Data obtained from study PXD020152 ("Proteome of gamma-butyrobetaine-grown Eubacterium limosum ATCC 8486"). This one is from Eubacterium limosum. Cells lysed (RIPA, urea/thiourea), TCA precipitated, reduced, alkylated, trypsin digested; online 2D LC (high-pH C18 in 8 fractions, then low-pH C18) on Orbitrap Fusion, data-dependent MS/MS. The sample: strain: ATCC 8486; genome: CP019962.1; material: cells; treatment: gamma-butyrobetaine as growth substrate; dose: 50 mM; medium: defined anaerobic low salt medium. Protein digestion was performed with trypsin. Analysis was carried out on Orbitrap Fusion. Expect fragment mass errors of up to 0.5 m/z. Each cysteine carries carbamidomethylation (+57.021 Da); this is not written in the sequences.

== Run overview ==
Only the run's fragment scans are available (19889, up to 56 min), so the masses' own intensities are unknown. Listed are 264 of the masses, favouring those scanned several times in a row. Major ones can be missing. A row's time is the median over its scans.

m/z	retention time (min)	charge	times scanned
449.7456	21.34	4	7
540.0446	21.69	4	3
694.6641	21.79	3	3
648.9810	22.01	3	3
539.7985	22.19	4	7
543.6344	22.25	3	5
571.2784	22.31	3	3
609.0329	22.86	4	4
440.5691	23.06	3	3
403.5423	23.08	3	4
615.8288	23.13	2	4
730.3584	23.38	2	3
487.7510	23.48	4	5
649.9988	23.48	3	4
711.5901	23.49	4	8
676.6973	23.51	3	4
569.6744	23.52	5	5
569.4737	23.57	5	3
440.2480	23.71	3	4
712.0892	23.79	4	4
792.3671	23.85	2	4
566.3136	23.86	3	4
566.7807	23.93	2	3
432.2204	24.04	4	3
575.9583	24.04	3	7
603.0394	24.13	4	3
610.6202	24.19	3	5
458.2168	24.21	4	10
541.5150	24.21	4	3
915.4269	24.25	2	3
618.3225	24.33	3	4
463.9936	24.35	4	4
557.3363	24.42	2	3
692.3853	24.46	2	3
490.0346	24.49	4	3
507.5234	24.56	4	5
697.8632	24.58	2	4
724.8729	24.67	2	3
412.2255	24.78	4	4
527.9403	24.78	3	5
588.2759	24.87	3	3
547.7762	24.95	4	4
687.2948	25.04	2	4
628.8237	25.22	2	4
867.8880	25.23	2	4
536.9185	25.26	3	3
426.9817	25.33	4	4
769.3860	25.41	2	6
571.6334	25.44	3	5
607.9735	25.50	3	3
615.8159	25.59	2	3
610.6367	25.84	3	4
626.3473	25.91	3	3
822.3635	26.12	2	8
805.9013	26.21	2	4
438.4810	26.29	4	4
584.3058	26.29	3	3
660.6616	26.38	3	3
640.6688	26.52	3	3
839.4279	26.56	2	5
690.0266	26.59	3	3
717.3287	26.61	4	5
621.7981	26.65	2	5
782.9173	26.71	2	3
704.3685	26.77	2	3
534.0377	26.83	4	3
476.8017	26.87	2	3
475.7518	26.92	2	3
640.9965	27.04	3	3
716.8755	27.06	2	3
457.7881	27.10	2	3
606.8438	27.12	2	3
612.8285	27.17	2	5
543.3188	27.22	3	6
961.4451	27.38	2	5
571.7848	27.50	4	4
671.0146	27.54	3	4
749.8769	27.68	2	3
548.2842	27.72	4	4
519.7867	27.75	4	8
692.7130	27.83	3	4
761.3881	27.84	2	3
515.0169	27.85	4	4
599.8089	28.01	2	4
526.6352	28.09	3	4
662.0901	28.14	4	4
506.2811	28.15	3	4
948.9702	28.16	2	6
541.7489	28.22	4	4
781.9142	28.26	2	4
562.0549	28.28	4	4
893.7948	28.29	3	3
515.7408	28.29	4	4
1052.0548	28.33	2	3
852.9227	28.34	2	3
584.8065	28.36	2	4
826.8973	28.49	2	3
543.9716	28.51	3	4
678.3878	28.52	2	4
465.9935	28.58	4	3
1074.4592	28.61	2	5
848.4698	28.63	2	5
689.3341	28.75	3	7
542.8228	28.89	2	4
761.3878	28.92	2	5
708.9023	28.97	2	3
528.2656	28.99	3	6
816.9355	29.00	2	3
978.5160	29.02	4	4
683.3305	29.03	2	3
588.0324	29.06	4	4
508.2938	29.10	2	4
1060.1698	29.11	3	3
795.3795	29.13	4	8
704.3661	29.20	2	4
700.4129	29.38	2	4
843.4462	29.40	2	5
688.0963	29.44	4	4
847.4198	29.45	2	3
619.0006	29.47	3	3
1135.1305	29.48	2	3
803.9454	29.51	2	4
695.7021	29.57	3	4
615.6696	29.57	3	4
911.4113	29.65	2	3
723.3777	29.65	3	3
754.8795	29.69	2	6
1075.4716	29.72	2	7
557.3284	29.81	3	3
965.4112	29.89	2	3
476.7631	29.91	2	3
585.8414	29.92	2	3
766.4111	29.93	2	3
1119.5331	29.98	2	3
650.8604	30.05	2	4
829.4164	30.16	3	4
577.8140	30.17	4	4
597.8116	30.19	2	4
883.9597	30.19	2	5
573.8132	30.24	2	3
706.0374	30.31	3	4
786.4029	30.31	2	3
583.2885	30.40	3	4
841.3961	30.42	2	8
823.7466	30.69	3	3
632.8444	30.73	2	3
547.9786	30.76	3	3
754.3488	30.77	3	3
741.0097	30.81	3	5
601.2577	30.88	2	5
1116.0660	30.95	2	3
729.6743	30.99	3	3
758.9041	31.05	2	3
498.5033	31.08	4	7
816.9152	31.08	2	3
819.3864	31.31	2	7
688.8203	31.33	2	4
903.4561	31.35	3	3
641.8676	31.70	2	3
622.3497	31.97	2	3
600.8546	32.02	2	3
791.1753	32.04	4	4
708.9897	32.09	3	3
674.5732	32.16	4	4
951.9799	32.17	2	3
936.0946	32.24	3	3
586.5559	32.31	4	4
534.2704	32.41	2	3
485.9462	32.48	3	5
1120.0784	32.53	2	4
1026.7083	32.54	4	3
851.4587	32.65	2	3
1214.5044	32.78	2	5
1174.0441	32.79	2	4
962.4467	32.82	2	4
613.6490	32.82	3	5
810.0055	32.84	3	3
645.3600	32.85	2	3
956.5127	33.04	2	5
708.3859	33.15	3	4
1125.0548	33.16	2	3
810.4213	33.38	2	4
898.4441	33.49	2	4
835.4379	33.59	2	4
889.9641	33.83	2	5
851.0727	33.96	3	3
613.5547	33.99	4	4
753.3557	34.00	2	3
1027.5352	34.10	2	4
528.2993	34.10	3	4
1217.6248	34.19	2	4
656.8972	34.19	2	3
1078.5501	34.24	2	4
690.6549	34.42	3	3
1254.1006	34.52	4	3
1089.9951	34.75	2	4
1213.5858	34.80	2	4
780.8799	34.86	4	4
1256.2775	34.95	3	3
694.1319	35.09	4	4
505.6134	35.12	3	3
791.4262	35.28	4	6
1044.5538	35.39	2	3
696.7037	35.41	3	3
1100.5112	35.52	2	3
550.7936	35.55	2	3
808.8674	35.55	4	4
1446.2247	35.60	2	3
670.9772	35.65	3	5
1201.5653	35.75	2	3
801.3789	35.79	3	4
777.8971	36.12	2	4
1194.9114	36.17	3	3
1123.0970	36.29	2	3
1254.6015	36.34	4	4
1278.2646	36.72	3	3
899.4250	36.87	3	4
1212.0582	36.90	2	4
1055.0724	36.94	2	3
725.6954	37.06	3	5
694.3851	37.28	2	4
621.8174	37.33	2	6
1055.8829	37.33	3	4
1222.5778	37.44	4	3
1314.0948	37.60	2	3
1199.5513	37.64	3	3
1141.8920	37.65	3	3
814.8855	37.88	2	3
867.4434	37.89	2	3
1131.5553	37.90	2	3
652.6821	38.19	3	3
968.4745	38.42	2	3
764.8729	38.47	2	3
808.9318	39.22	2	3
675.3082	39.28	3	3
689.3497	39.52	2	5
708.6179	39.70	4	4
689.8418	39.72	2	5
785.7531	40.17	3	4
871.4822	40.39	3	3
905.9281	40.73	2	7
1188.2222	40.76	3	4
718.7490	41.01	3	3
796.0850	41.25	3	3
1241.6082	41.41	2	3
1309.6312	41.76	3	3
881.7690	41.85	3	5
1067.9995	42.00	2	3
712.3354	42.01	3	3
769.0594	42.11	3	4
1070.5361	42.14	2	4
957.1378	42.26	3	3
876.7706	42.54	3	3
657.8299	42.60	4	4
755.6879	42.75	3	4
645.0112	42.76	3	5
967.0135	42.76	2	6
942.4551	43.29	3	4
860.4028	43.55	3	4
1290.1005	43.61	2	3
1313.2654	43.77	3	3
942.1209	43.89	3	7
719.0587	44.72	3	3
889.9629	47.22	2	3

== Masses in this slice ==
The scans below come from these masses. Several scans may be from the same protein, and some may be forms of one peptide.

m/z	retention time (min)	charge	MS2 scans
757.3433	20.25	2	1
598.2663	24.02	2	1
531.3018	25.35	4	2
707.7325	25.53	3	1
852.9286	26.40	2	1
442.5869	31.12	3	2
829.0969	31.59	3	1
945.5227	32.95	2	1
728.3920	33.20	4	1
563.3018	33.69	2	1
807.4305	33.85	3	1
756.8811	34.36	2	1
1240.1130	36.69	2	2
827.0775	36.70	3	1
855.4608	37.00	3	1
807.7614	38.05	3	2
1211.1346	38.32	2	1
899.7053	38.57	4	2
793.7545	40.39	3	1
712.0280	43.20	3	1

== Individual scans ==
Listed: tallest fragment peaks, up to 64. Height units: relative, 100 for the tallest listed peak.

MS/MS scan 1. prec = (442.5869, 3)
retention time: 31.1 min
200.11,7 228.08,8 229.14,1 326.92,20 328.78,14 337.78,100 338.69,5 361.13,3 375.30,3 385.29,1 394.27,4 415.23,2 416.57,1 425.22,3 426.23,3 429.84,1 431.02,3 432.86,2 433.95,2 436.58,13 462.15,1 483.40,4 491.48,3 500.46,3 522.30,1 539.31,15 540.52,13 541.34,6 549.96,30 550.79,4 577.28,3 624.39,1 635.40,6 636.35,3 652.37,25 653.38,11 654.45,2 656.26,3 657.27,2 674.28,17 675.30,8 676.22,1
Top candidate: NIVVLLPDTGER
Conf.: 0.99
Fragment matches:
a2 200.11
b2 228.08
b6^2+ 326.92
y6-H2O^2+ 328.78
y6^2+ 337.78
y3 361.13
b7^2+ 375.30
y7^2+ 394.27
b4 426.23
b8^2+ 432.86
precursor-H2O^3+ 436.58
b9^2+ 483.40
y9^2+ 500.46
b5 539.31
y10^2+ 549.96
y5 577.28
b6-NH3 635.40
b6-NH3 M+1 636.35
b6 652.37
b6 M+1 653.38
y6-H2O 656.26
y6 674.28
y6 M+1 675.30

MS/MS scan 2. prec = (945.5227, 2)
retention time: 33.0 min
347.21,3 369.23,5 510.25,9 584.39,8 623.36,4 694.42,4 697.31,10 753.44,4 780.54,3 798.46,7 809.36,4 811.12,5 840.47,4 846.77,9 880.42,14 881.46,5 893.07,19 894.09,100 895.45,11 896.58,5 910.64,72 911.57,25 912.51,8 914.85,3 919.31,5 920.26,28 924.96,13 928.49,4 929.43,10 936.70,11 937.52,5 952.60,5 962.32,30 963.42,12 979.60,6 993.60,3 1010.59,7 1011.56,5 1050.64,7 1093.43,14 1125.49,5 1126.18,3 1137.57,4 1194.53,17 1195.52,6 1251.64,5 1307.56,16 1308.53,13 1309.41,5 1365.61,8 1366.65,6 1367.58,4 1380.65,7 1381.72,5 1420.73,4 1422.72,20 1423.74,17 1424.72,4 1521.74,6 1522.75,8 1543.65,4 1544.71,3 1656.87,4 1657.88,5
Top candidate: VVAVVGGGNSAVADALYLSK
Conf.: 0.99
Fragment matches:
y3 347.21
b4 369.23
y4 510.25
y5 623.36
y6 694.42
b9 753.44
y7 809.36
y17^2+ 811.12
b10 840.47
y18^2+ 846.77
y8 880.42
y8 M+1 881.46
precursor-H2O^2+ 936.70
y9 979.60
b12-NH3 993.60
b12 1010.59
b12 M+1 1011.56
y10 1050.64
y11 1137.57
y12 1251.64
y14 1365.61
y14 M+1 1366.65
b16 1380.65
b16 M+1 1381.72
y15 1422.72
y15 M+1 1423.74
y16 1521.74
b17 1543.65
b17 M+1 1544.71
b18 1656.87
b18 M+1 1657.88

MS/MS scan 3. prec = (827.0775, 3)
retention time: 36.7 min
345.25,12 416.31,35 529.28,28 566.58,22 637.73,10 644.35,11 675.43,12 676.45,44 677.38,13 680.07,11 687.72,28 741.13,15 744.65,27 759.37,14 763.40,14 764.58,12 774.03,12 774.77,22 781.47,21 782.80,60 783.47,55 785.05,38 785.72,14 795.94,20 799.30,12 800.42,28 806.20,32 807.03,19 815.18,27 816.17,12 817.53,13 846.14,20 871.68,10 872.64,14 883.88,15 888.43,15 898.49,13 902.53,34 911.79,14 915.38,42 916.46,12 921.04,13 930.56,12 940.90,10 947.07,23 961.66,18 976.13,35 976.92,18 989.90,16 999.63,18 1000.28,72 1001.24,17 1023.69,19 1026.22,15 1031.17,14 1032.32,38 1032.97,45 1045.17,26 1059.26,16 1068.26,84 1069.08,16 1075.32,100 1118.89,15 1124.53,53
Top candidate: LENTETGAVSQLDCDGLFIAIGR
Conf.: 0.99
Fragment matches:
y3 345.25
y4 416.31
y5 529.28
y12^2+ 675.43
y6 676.45
y6 M+1 677.38
b13^2+ 680.07
y14^2+ 782.80
b8-NH3 799.30
b15^2+ 817.53
b16^2+ 846.14
b9-NH3 898.49
b17^2+ 902.53
b9 915.38
b9 M+1 916.46
y18^2+ 947.07
y9 961.66
b18^2+ 976.13
b19^2+ 1032.97
b20^2+ 1068.26
y21^2+ 1118.89
b21^2+ 1124.53

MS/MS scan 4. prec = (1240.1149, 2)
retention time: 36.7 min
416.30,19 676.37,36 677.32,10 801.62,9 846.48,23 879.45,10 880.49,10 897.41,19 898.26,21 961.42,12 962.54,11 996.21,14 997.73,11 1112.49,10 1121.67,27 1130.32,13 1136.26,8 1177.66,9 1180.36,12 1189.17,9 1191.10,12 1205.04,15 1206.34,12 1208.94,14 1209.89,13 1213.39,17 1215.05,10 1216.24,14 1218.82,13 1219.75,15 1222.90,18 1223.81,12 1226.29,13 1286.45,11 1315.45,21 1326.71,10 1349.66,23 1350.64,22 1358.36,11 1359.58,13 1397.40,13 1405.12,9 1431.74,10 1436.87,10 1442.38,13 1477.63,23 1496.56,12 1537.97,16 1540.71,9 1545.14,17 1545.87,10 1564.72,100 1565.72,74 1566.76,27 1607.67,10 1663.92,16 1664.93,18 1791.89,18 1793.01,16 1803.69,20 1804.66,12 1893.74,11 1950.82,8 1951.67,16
The same neutral mass as scan 3, in a different charge state and at about the same time. Shared peaks include scan 3's y4, y6 and y9.
Top candidate: LENTETGAVSQLDCDGLFIAIGR
Conf.: 0.99
Fragment matches:
y4 416.30
y6 676.37
y6 M+1 677.32
y8 846.48
b9-H2O 897.41
y9 961.42
b11-H2O 1112.49
y10 1121.67
y12 1349.66
y12 M+1 1350.64
y13 1477.63
y14 1564.72
y14 M+1 1565.72
y15 1663.92
y15 M+1 1664.93
y17 1791.89
y17 M+1 1793.01
b17 1803.69
b17 M+1 1804.66
b18 1950.82

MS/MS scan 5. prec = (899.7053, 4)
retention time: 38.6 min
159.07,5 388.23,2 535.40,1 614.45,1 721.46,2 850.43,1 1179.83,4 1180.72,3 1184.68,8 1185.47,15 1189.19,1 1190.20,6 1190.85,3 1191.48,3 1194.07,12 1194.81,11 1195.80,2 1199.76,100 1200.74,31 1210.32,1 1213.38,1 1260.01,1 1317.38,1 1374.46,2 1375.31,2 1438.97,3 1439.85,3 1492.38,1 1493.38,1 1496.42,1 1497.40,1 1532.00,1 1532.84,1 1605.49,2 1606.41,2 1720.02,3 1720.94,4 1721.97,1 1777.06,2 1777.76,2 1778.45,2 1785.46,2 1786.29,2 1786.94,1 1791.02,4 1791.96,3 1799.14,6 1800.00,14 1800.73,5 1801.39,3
Top candidate: IQGIGAGFVPDTLNTGVYDEIIKVDNEDAFATGR
Conf.: 0.60
Alternative assignments: another sequence or form [0.40]
Fragment matches:
y11 1194.81
y11 M+1 1195.80

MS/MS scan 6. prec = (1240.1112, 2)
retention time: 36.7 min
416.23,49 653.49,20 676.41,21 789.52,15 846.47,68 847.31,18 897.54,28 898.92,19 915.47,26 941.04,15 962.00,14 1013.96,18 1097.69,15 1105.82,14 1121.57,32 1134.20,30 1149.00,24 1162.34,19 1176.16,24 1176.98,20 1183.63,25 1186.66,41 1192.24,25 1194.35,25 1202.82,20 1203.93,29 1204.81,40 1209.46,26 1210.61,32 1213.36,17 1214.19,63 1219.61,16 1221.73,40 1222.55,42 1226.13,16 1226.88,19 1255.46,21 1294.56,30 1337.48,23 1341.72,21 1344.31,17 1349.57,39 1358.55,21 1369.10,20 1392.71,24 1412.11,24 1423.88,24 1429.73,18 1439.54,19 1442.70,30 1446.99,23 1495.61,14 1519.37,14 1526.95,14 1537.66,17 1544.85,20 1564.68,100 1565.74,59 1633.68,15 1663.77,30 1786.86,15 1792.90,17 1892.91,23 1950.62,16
The same neutral mass as scan 3, in a different charge state and at about the same time. Recurring here: that scan's b9, y4 and y6.
Top candidate: LENTETGAVSQLDCDGLFIAIGR
Conf.: 0.99
Fragment matches:
y4 416.23
y6 676.41
y7 789.52
y8 846.47
y8 M+1 847.31
b9 915.47
y10 1121.57
y22^2+ 1183.63
y11-NH3 1219.61
y12 1349.57
b13 1358.55
y14 1564.68
y14 M+1 1565.74
b15 1633.68
y15 1663.77
y18 1892.91

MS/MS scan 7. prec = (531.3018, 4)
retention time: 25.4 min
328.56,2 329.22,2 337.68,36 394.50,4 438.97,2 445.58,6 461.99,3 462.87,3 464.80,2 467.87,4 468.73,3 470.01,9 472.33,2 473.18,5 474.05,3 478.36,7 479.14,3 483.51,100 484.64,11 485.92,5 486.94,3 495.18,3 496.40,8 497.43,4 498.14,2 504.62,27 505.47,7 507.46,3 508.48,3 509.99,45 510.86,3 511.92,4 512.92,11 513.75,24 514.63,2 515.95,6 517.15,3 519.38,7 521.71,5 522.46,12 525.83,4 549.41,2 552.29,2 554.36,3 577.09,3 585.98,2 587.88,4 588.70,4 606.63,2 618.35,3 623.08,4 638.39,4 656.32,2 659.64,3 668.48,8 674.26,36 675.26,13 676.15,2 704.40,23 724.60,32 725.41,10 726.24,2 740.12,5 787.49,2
Top candidate: RPDNKGKNIVVLLPDTGER isolated at M+1
Conf.: 0.98
Fragment matches:
y6^2+ 337.68
b4 or b13^3+ 483.51
y14^3+ 504.62
b6 668.48
y6 674.26
y6 M+1 675.26
b13^2+ 724.60
y7 787.49

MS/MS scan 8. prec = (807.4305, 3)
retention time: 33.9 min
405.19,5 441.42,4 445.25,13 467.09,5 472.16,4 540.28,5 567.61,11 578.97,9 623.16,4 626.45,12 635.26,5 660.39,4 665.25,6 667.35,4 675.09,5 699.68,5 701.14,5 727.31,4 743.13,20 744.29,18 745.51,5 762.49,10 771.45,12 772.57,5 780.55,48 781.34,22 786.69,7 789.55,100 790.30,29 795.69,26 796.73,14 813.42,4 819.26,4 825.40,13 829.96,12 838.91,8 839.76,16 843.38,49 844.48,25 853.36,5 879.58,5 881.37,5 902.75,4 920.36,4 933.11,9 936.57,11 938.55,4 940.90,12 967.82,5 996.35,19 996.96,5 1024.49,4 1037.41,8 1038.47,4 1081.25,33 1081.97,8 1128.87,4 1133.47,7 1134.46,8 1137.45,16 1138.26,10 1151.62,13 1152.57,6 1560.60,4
Top candidate: IQGIGAGFVPDTLNTGVYDEIIK
Conf.: 0.90
Fragment matches:
b6 540.28
b12^2+ 578.97
b13-H2O^2+ 626.45
b15^2+ 743.13
y6-H2O or b16-H2O^2+ 762.49
b16^2+ 771.45
y6 780.55
y14^2+ 789.55
b9-H2O 825.40
y15-H2O^2+ 829.96
y15^2+ 838.91
b9 843.38
b9 M+1 844.48
y7 879.58
b18^2+ 902.75
y8 936.57
y17^2+ 940.90
b20^2+ 1024.49
y9 1037.41
y9 M+1 1038.47
b21^2+ 1081.25
b22^2+ 1137.45
y10 1151.62
y10 M+1 1152.57

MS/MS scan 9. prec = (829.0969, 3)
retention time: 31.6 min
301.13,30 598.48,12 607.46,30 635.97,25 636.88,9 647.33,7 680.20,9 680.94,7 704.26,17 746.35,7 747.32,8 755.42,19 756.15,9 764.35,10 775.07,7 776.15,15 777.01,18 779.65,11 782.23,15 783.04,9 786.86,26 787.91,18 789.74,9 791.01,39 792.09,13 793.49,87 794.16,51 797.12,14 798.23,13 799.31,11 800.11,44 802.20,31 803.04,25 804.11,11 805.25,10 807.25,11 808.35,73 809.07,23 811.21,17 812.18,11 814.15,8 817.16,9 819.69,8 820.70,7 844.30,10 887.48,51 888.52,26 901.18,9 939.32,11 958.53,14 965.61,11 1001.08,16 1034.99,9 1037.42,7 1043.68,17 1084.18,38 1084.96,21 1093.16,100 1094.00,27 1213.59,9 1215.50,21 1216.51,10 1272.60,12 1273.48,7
Top candidate: GSILDKDGNMLAGPGTAPSVGFVPGK
Conf.: 0.90
Fragment matches:
y3 301.13
y13^2+ 607.46
y14^2+ 635.97
b16-H2O^2+ 755.42
b16^2+ 764.35
b17-H2O^2+ 791.01
y17^2+ 793.49
b17^2+ 800.11
y9 887.48
y9 M+1 888.52
y10 958.53
b22^2+ 1043.68
b23-H2O^2+ 1084.18
b23^2+ 1093.16
y13 1213.59
b12 1215.50
b12 M+1 1216.51
b13 1272.60
b13 M+1 1273.48

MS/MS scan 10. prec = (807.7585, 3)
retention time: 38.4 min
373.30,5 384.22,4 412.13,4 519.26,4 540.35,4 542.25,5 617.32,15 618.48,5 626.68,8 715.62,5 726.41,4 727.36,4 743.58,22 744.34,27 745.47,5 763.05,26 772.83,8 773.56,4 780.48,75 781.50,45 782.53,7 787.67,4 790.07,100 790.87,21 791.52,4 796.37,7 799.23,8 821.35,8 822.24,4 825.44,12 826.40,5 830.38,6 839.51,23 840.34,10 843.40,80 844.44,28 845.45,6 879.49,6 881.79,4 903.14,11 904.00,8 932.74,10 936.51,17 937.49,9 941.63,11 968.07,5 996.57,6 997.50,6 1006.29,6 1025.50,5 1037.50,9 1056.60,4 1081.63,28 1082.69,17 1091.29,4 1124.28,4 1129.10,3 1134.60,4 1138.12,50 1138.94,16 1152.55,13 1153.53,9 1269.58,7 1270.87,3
Relative to scan 8, the neutral mass is about 0.98 Da heavier. Recurring here: scan 8's b6, b9, b15^2+, b18^2+, y6, y7, y8 and y9.
Top candidate: IQGIGAGFVPDTLN[Deamidated]TGVYDEIIK
Conf.: 0.99
Fragment matches:
y3 373.30
a4 384.22
b4 412.13
b6 540.35
y5 617.32
y5 M+1 618.48
b8-H2O 726.41
b15^2+ 743.58
b8 744.34
b8 M+1 745.47
b16-H2O^2+ 763.05
y6 780.48
y6 M+1 781.50
y14^2+ 790.07
b17^2+ 821.35
b9-H2O 825.44
y15^2+ 839.51
b9 843.40
b9 M+1 844.44
y7 879.49
b18^2+ 903.14
y8 936.51
y8 M+1 937.49
y17^2+ 941.63
y9 1037.50
b21^2+ or y21-H2O^2+ 1081.63
b22-H2O^2+ 1129.10
y10-H2O 1134.60
b22^2+ 1138.12
y10 1152.55
y10 M+1 1153.53
b13 1269.58

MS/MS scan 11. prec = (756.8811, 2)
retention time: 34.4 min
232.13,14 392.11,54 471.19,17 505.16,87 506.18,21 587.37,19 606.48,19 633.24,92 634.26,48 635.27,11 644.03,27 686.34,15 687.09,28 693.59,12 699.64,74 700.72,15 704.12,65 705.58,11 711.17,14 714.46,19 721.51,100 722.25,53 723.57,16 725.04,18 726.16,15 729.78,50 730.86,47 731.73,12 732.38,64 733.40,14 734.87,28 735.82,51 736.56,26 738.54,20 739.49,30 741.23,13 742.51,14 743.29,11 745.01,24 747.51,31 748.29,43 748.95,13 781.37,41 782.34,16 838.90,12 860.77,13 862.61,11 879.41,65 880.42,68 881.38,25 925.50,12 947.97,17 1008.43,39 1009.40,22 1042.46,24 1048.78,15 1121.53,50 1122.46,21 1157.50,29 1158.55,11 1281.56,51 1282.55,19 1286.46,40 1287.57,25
Top candidate: LIEDYFVQLCGR
Conf.: 0.99
Fragment matches:
y2 232.13
y3 392.11
b4 471.19
y4 505.16
y4 M+1 506.18
y5 633.24
y10^2+ 644.03
y6 732.38
y6 M+1 733.40
precursor-H2O^2+ 748.29
b6 781.37
b6 M+1 782.34
y7 879.41
b7 880.42
b7 M+1 881.38
b8 1008.43
b8 M+1 1009.40
y8 1042.46
b9 1121.53
b9 M+1 1122.46
y9 1157.50
y9 M+1 1158.55
b10 1281.56
b10 M+1 1282.55
y10 1286.46
y10 M+1 1287.57

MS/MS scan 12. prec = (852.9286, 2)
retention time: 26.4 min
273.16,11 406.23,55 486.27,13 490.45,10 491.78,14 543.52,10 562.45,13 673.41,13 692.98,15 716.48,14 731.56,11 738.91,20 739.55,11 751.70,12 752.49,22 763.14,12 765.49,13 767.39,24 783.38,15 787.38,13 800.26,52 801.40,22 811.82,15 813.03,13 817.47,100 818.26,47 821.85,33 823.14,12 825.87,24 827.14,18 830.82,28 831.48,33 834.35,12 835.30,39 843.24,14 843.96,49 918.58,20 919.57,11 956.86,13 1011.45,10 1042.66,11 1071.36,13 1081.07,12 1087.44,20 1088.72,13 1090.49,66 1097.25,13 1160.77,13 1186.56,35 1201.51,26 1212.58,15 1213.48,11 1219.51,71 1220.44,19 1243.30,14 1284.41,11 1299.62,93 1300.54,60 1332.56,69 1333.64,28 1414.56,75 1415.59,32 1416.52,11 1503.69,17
Top candidate: none found

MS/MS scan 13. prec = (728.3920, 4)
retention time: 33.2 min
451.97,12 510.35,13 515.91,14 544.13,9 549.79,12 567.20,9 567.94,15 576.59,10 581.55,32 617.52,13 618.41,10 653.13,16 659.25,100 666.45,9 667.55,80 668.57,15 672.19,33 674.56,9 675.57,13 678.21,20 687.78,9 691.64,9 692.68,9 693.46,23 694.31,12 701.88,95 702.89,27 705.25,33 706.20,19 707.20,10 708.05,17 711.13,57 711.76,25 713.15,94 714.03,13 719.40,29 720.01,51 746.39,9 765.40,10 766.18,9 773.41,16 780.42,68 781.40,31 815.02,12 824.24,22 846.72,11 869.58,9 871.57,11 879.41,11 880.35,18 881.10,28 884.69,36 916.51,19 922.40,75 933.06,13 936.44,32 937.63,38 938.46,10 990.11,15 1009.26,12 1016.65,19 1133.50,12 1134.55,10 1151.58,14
Compared with scan 8, the neutral mass is about 490.27 Da heavier. The peaks in common include scan 8's y6, y7, y8 and y10. Shifted by that mass, divided by the ion's charge: that scan's b12^2+ to 824.24 (b17^2+ here), b16^2+ to 1016.65 (b21^2+ here).
Top candidate: AGPHKIQGIGAGFVPDTLNTGVYDEIIK
Conf.: 0.99
Fragment matches:
b9^2+ 451.97
y5 617.52
b20^3+ 659.25
b14^2+ 667.55
b22^3+ 711.13
b16^2+ 773.41
y6 780.42
y6 M+1 781.40
b17^2+ 824.24
y7 879.41
b26^3+ 884.69
y8 936.44
b19^2+ 937.63
b21^2+ 1016.65
y10 1151.58

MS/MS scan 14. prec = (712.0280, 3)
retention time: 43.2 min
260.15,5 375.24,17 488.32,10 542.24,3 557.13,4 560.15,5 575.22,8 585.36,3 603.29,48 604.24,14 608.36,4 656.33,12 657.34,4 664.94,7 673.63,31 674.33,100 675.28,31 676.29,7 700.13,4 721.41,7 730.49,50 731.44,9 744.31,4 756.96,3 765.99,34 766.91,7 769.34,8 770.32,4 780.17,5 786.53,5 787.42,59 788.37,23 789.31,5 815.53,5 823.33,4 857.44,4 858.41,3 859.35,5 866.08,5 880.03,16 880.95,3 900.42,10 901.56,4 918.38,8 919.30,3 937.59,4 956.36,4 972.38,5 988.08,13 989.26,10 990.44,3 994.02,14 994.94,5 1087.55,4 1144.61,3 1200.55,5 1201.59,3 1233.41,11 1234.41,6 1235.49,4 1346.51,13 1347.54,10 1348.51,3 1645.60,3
Top candidate: SADETAVIMADELIADLDLK isolated at M+1
Conf.: 0.90
Fragment matches:
y2 260.15
y3 375.24
y4 488.32
b6-H2O 557.13
b6 575.22
y5-H2O 585.36
y5 603.29
y5 M+1 604.24
y6-H2O or b7-H2O 656.33
b13^2+ or y12^2+ 673.63
y6 or b7 674.33
y13^2+ or b14^2+ 730.49
b15-H2O^2+ 756.96
b15^2+ 765.99
b8-H2O or y7-H2O 769.34
y14^2+ 780.17
y7 787.42
y7 M+1 788.37
y15^2+ 815.53
b16^2+ 823.33
y16^2+ 866.08
b17^2+ 880.03
y8 900.42
y8 M+1 901.56
b9 918.38
b9 M+1 919.30
b18^2+ 937.59
y18^2+ 988.08
b19^2+ 994.02
y10 1144.61
b12 1233.41
b12 M+1 1234.41
b13 or y12 1346.51
b16 1645.60

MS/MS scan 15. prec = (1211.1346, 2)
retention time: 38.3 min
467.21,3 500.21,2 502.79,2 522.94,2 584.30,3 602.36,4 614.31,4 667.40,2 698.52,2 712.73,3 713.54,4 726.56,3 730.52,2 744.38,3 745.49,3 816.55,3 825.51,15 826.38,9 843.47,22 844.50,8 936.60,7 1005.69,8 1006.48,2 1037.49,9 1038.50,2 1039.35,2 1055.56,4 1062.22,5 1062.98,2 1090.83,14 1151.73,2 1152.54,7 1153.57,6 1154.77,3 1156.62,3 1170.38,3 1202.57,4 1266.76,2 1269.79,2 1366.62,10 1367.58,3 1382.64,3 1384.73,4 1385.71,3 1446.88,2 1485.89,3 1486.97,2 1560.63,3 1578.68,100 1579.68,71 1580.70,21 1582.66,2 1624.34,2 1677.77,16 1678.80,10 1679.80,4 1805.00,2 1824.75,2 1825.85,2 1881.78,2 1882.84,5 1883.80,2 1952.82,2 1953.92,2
Same neutral mass as scan 10, at another charge and at about the same time. Shared peaks include that scan's b8, b9, b13, y8, y9 and y10.
Top candidate: IQGIGAGFVPDTLN[Deamidated]TGVYDEIIK
Conf.: 0.99
Fragment matches:
b8 744.38
b9-H2O 825.51
b9 843.47
b9 M+1 844.50
y8 936.60
y19^2+ 1005.69
y9 1037.49
b11 1055.56
y20^2+ 1062.22
y21^2+ 1090.83
y10 1152.54
y10 M+1 1153.57
b12 1156.62
b13 1269.79
y12 or b14-H2O 1366.62
b14 1384.73
b14 M+1 1385.71
b15 1485.89
b15 M+1 1486.97
y14-H2O 1560.63
y14 1578.68
y14 M+1 1579.68
y15 1677.77
y15 M+1 1678.80
b18 1805.00
y16 1824.75
y16 M+1 1825.85
y17 1881.78

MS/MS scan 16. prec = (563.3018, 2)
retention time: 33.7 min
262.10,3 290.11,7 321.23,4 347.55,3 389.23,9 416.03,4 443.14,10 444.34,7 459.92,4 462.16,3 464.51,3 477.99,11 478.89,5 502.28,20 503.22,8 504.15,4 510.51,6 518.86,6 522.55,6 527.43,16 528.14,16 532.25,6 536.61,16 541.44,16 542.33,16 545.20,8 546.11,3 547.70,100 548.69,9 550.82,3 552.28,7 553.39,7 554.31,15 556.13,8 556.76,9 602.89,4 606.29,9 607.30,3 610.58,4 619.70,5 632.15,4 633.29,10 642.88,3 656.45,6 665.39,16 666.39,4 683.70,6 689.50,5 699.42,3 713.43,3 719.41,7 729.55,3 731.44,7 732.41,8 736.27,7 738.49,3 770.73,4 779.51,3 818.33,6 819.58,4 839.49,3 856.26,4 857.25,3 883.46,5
Top candidate: ELFAYLVDR
Conf.: 0.99
Fragment matches:
y2 290.11
y3 389.23
b4-H2O 443.14
y4 502.28
y4 M+1 503.22
precursor-H2O^2+ 554.31
b5-H2O 606.29
b5-H2O M+1 607.30
y5 665.39
y5 M+1 666.39
y7 883.46

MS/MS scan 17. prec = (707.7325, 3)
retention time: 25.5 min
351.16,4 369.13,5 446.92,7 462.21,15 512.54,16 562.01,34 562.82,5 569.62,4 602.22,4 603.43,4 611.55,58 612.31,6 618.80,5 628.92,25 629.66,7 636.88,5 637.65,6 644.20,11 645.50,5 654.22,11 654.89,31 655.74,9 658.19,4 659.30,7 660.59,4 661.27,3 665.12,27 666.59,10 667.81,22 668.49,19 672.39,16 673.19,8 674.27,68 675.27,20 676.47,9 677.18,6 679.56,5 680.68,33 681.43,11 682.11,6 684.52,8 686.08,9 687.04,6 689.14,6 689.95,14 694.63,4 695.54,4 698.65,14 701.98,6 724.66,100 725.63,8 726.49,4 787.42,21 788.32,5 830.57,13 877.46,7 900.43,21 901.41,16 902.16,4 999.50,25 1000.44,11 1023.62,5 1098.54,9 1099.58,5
Relative to scan 1, the neutral mass is about 795.44 Da heavier. Shared peaks include that scan's y6. Moved by the same mass, divided by the ion's charge: scan 1's b2 to 1023.62 (b9 here), b6^2+ to 724.66 (b13^2+ here), b8^2+ to 830.57 (b15^2+ here).
Top candidate: RPDNKGKNIVVLLPDTGER
Conf.: 0.99
Fragment matches:
b3-H2O 351.16
b3 369.13
y4 462.21
b9^2+ 512.54
b10^2+ 562.01
b11^2+ 611.55
b12^2+ 667.81
y6 674.27
y6 M+1 675.27
b13^2+ 724.66
y7 787.42
y7 M+1 788.32
b15^2+ 830.57
y8 900.43
y9 999.50
y9 M+1 1000.44
b9 1023.62
y10 1098.54
y10 M+1 1099.58

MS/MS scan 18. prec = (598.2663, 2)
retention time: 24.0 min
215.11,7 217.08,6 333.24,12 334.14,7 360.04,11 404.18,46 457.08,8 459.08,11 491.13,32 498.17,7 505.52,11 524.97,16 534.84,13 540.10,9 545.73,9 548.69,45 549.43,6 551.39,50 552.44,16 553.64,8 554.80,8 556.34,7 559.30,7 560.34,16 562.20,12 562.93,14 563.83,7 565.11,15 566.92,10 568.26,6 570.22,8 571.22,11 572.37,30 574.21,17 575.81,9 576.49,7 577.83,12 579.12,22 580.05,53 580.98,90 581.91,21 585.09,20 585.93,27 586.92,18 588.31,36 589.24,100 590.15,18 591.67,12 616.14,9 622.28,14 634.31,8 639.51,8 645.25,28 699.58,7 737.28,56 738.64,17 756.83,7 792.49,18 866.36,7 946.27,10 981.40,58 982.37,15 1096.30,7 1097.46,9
Top candidate: VDN[Deamidated]EDAFATGR
Conf.: 0.99
Fragment matches:
y3 333.24
y4 404.18
b4 459.08
y9^2+ 491.13
y10^2+ 548.69
y5 551.39
y5 M+1 552.44
b5-H2O 556.34
b5 574.21
precursor-H2O^2+ 589.24
y6 622.28
b6 645.25
y7 737.28
b7 792.49
y8 866.36
b9-H2O 946.27
y9 981.40
y9 M+1 982.37
y10 1096.30

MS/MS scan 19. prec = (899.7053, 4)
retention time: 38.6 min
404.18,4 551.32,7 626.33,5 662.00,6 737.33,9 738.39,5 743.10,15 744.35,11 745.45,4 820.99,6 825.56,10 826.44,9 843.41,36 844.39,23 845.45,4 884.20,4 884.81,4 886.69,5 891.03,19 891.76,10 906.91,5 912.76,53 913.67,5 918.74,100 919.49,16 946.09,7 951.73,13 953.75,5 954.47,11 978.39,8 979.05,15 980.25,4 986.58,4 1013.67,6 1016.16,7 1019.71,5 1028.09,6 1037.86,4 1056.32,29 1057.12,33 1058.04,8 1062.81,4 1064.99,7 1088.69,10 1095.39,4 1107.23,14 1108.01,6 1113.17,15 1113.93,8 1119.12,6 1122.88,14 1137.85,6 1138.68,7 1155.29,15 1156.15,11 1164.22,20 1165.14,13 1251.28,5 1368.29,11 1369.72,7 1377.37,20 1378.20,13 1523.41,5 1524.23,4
Against scan 8, the neutral mass is about 1175.52 Da heavier. Recurring here: scan 8's b9 and b15^2+. Moved by the same mass, divided by the ion's charge: scan 8's y14^2+ to 1377.37 (y25^2+ here).
Top candidate: IQGIGAGFVPDTLNTGVYDEIIKVDNEDAFATGR
Conf.: 0.90
Fragment matches:
y4 404.18
y5 551.32
y12^2+ 662.00
y7 737.33
y7 M+1 738.39
b15^2+ 743.10
b8 744.35
b8 M+1 745.45
b17^2+ 820.99
b9-H2O 825.56
b9 843.41
b9 M+1 844.39
y25^3+ 918.74
y26^3+ 951.73
y17^2+ 978.39
y18^2+ 1028.09
y19^2+ or y30-H2O^3+ 1056.32
y10 1095.39
y20^2+ 1107.23
b12-H2O 1138.68
y21^2+ 1164.22
b24^2+ 1251.28
y25-H2O^2+ 1368.29
y25^2+ 1377.37
b29^2+ 1523.41

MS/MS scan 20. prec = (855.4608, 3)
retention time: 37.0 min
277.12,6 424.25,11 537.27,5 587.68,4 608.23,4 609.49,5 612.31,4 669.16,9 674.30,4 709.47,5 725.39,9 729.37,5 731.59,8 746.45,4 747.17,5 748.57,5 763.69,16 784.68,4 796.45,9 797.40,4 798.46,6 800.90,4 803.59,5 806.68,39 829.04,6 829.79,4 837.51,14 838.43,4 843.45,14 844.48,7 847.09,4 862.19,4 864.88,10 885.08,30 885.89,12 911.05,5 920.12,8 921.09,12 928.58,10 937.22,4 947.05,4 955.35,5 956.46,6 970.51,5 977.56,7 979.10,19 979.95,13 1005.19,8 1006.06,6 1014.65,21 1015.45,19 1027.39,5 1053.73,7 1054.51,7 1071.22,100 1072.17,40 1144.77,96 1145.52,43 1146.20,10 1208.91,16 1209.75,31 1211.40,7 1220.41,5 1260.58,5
Top candidate: GKNIVVLLPDTGERYLSTALFEE
Conf.: 0.99
Fragment matches:
y2 277.12
y3 424.25
y4 537.27
y5 608.23
b13^2+ 669.16
y6 709.47
b14^2+ 747.17
b21^3+ 763.69
y7 796.45
y7 M+1 797.40
b22^3+ 806.68
b8 837.51
b8 M+1 838.43
y15^2+ 864.88
b16^2+ 885.08
y16^2+ 921.09
b17^2+ 928.58
y17^2+ 977.56
b18^2+ 979.10
b19^2+ 1014.65
b20^2+ 1071.22
b21^2+ 1144.77

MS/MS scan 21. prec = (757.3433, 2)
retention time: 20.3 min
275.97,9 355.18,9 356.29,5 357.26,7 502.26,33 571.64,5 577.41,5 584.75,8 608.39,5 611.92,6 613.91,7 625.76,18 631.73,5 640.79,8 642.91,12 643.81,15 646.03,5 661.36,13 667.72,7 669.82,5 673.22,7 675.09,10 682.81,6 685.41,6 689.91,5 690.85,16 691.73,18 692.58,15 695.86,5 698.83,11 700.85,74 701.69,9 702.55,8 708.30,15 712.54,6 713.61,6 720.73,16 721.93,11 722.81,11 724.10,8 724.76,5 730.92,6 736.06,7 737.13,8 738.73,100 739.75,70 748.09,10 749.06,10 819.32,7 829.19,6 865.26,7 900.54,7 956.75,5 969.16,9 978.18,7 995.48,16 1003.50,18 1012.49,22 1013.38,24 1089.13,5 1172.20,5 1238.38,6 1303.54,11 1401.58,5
Top candidate: IPGQDNSGNEPEKE
Conf.: 0.99
Fragment matches:
y4 502.26
b6-NH3 608.39
y13^2+ 700.85
b10-NH3 995.48
y9 1003.50
b10 1012.49
y12 1303.54

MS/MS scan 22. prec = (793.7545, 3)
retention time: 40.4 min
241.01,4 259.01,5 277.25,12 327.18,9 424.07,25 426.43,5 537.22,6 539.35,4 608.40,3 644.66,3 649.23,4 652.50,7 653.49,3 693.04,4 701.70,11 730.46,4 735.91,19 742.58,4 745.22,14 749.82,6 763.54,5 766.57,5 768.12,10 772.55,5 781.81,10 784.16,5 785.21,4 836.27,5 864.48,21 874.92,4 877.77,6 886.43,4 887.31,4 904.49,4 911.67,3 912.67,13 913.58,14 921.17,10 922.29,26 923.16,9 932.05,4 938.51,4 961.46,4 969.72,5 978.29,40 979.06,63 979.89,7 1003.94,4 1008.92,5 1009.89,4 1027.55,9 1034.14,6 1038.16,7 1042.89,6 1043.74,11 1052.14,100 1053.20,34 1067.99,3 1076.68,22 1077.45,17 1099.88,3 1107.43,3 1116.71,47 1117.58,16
Relative to scan 20, the neutral mass is about 185.12 Da lighter. Shared peaks include that scan's y2, y3, y4, y5 and y16^2+. Moved by the same mass, divided by the ion's charge: that scan's b8 to 652.50 (b6 here), b18^2+ to 886.43 (b16^2+ here), b19^2+ to 922.29 (b17^2+ here), b20^2+ to 978.29 (b18^2+ here), b21^2+ to 1052.14 (b19^2+ here).
Top candidate: NIVVLLPDTGERYLSTALFEE
Conf.: 0.99
Fragment matches:
y2-H2O 259.01
y2 277.25
b3 327.18
y3 424.07
b4 426.43
y4 537.22
b5 539.35
y5 608.40
b6 652.50
b6 M+1 653.49
b13^2+ 735.91
b8 or y15^2+ 864.48
b16^2+ 886.43
y16^2+ 921.17
b17^2+ 922.29
b18^2+ 978.29
b19^2+ 1052.14
y19^2+ 1076.68
b20^2+ 1116.71

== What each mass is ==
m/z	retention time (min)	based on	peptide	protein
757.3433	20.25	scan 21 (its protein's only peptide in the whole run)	IPGQDNSGNEPEKE	Membrane insertase YidC/Oxa/ALB C-terminal domain-containing protein (A0AAC9W205) (rests on one peptide)
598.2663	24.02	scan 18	VDN[Deamidated]EDAFATGR	Cysteine synthase (A0AAC9QTX2)
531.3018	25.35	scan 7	RPDNKGKNIVVLLPDTGER isolated at M+1	Cysteine synthase (A0AAC9QTX2)
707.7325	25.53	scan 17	RPDNKGKNIVVLLPDTGER	Cysteine synthase (A0AAC9QTX2)
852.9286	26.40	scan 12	unassigned	-
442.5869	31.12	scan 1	NIVVLLPDTGER	Cysteine synthase (A0AAC9QTX2)
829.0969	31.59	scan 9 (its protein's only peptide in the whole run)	GSILDKDGNMLAGPGTAPSVGFVPGK	Penicillin-binding transpeptidase domain-containing protein (A0ABT5UNK9) (rests on one peptide)
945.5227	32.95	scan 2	VVAVVGGGNSAVADALYLSK	trxB
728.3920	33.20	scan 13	AGPHKIQGIGAGFVPDTLNTGVYDEIIK	Cysteine synthase (A0AAC9QTX2)
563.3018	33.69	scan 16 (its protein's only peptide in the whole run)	ELFAYLVDR	Stage 0 sporulation protein A homolog (A0AAC9W2B7) (rests on one peptide)
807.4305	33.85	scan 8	IQGIGAGFVPDTLNTGVYDEIIK	Cysteine synthase (A0AAC9QTX2)
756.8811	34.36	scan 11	LIEDYFVQLCGR	trxB
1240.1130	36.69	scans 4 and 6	LENTETGAVSQLDCDGLFIAIGR	trxB
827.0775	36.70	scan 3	LENTETGAVSQLDCDGLFIAIGR	trxB
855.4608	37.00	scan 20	GKNIVVLLPDTGERYLSTALFEE	Cysteine synthase (A0AAC9QTX2)
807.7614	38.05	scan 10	IQGIGAGFVPDTLN[Deamidated]TGVYDEIIK	Cysteine synthase (A0AAC9QTX2)
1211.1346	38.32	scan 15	IQGIGAGFVPDTLN[Deamidated]TGVYDEIIK	Cysteine synthase (A0AAC9QTX2)
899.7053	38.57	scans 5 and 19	IQGIGAGFVPDTLNTGVYDEIIKVDNEDAFATGR	Cysteine synthase (A0AAC9QTX2)
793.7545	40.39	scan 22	NIVVLLPDTGERYLSTALFEE	Cysteine synthase (A0AAC9QTX2)
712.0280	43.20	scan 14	SADETAVIMADELIADLDLK isolated at M+1	Dihydroxyacetone kinase subunit DhaK (A0ABT5URR0)

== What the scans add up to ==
- Scans 1, 7, 8, 10, 13, 15, 17, 18, 19, 20 and 22: 8 peptides of Cysteine synthase (B2M23_08270, A0AAC9QTX2). These scans cover residues 218-256 and 283-310 of its 310 residues. Scan 5 may belong here too.
- Scans 2, 3, 4, 6 and 11: 3 peptides of Thioredoxin reductase (trxB, A0ABT5UU84). These scans cover residues 145-164, 216-238 and 297-308 of its 404 residues.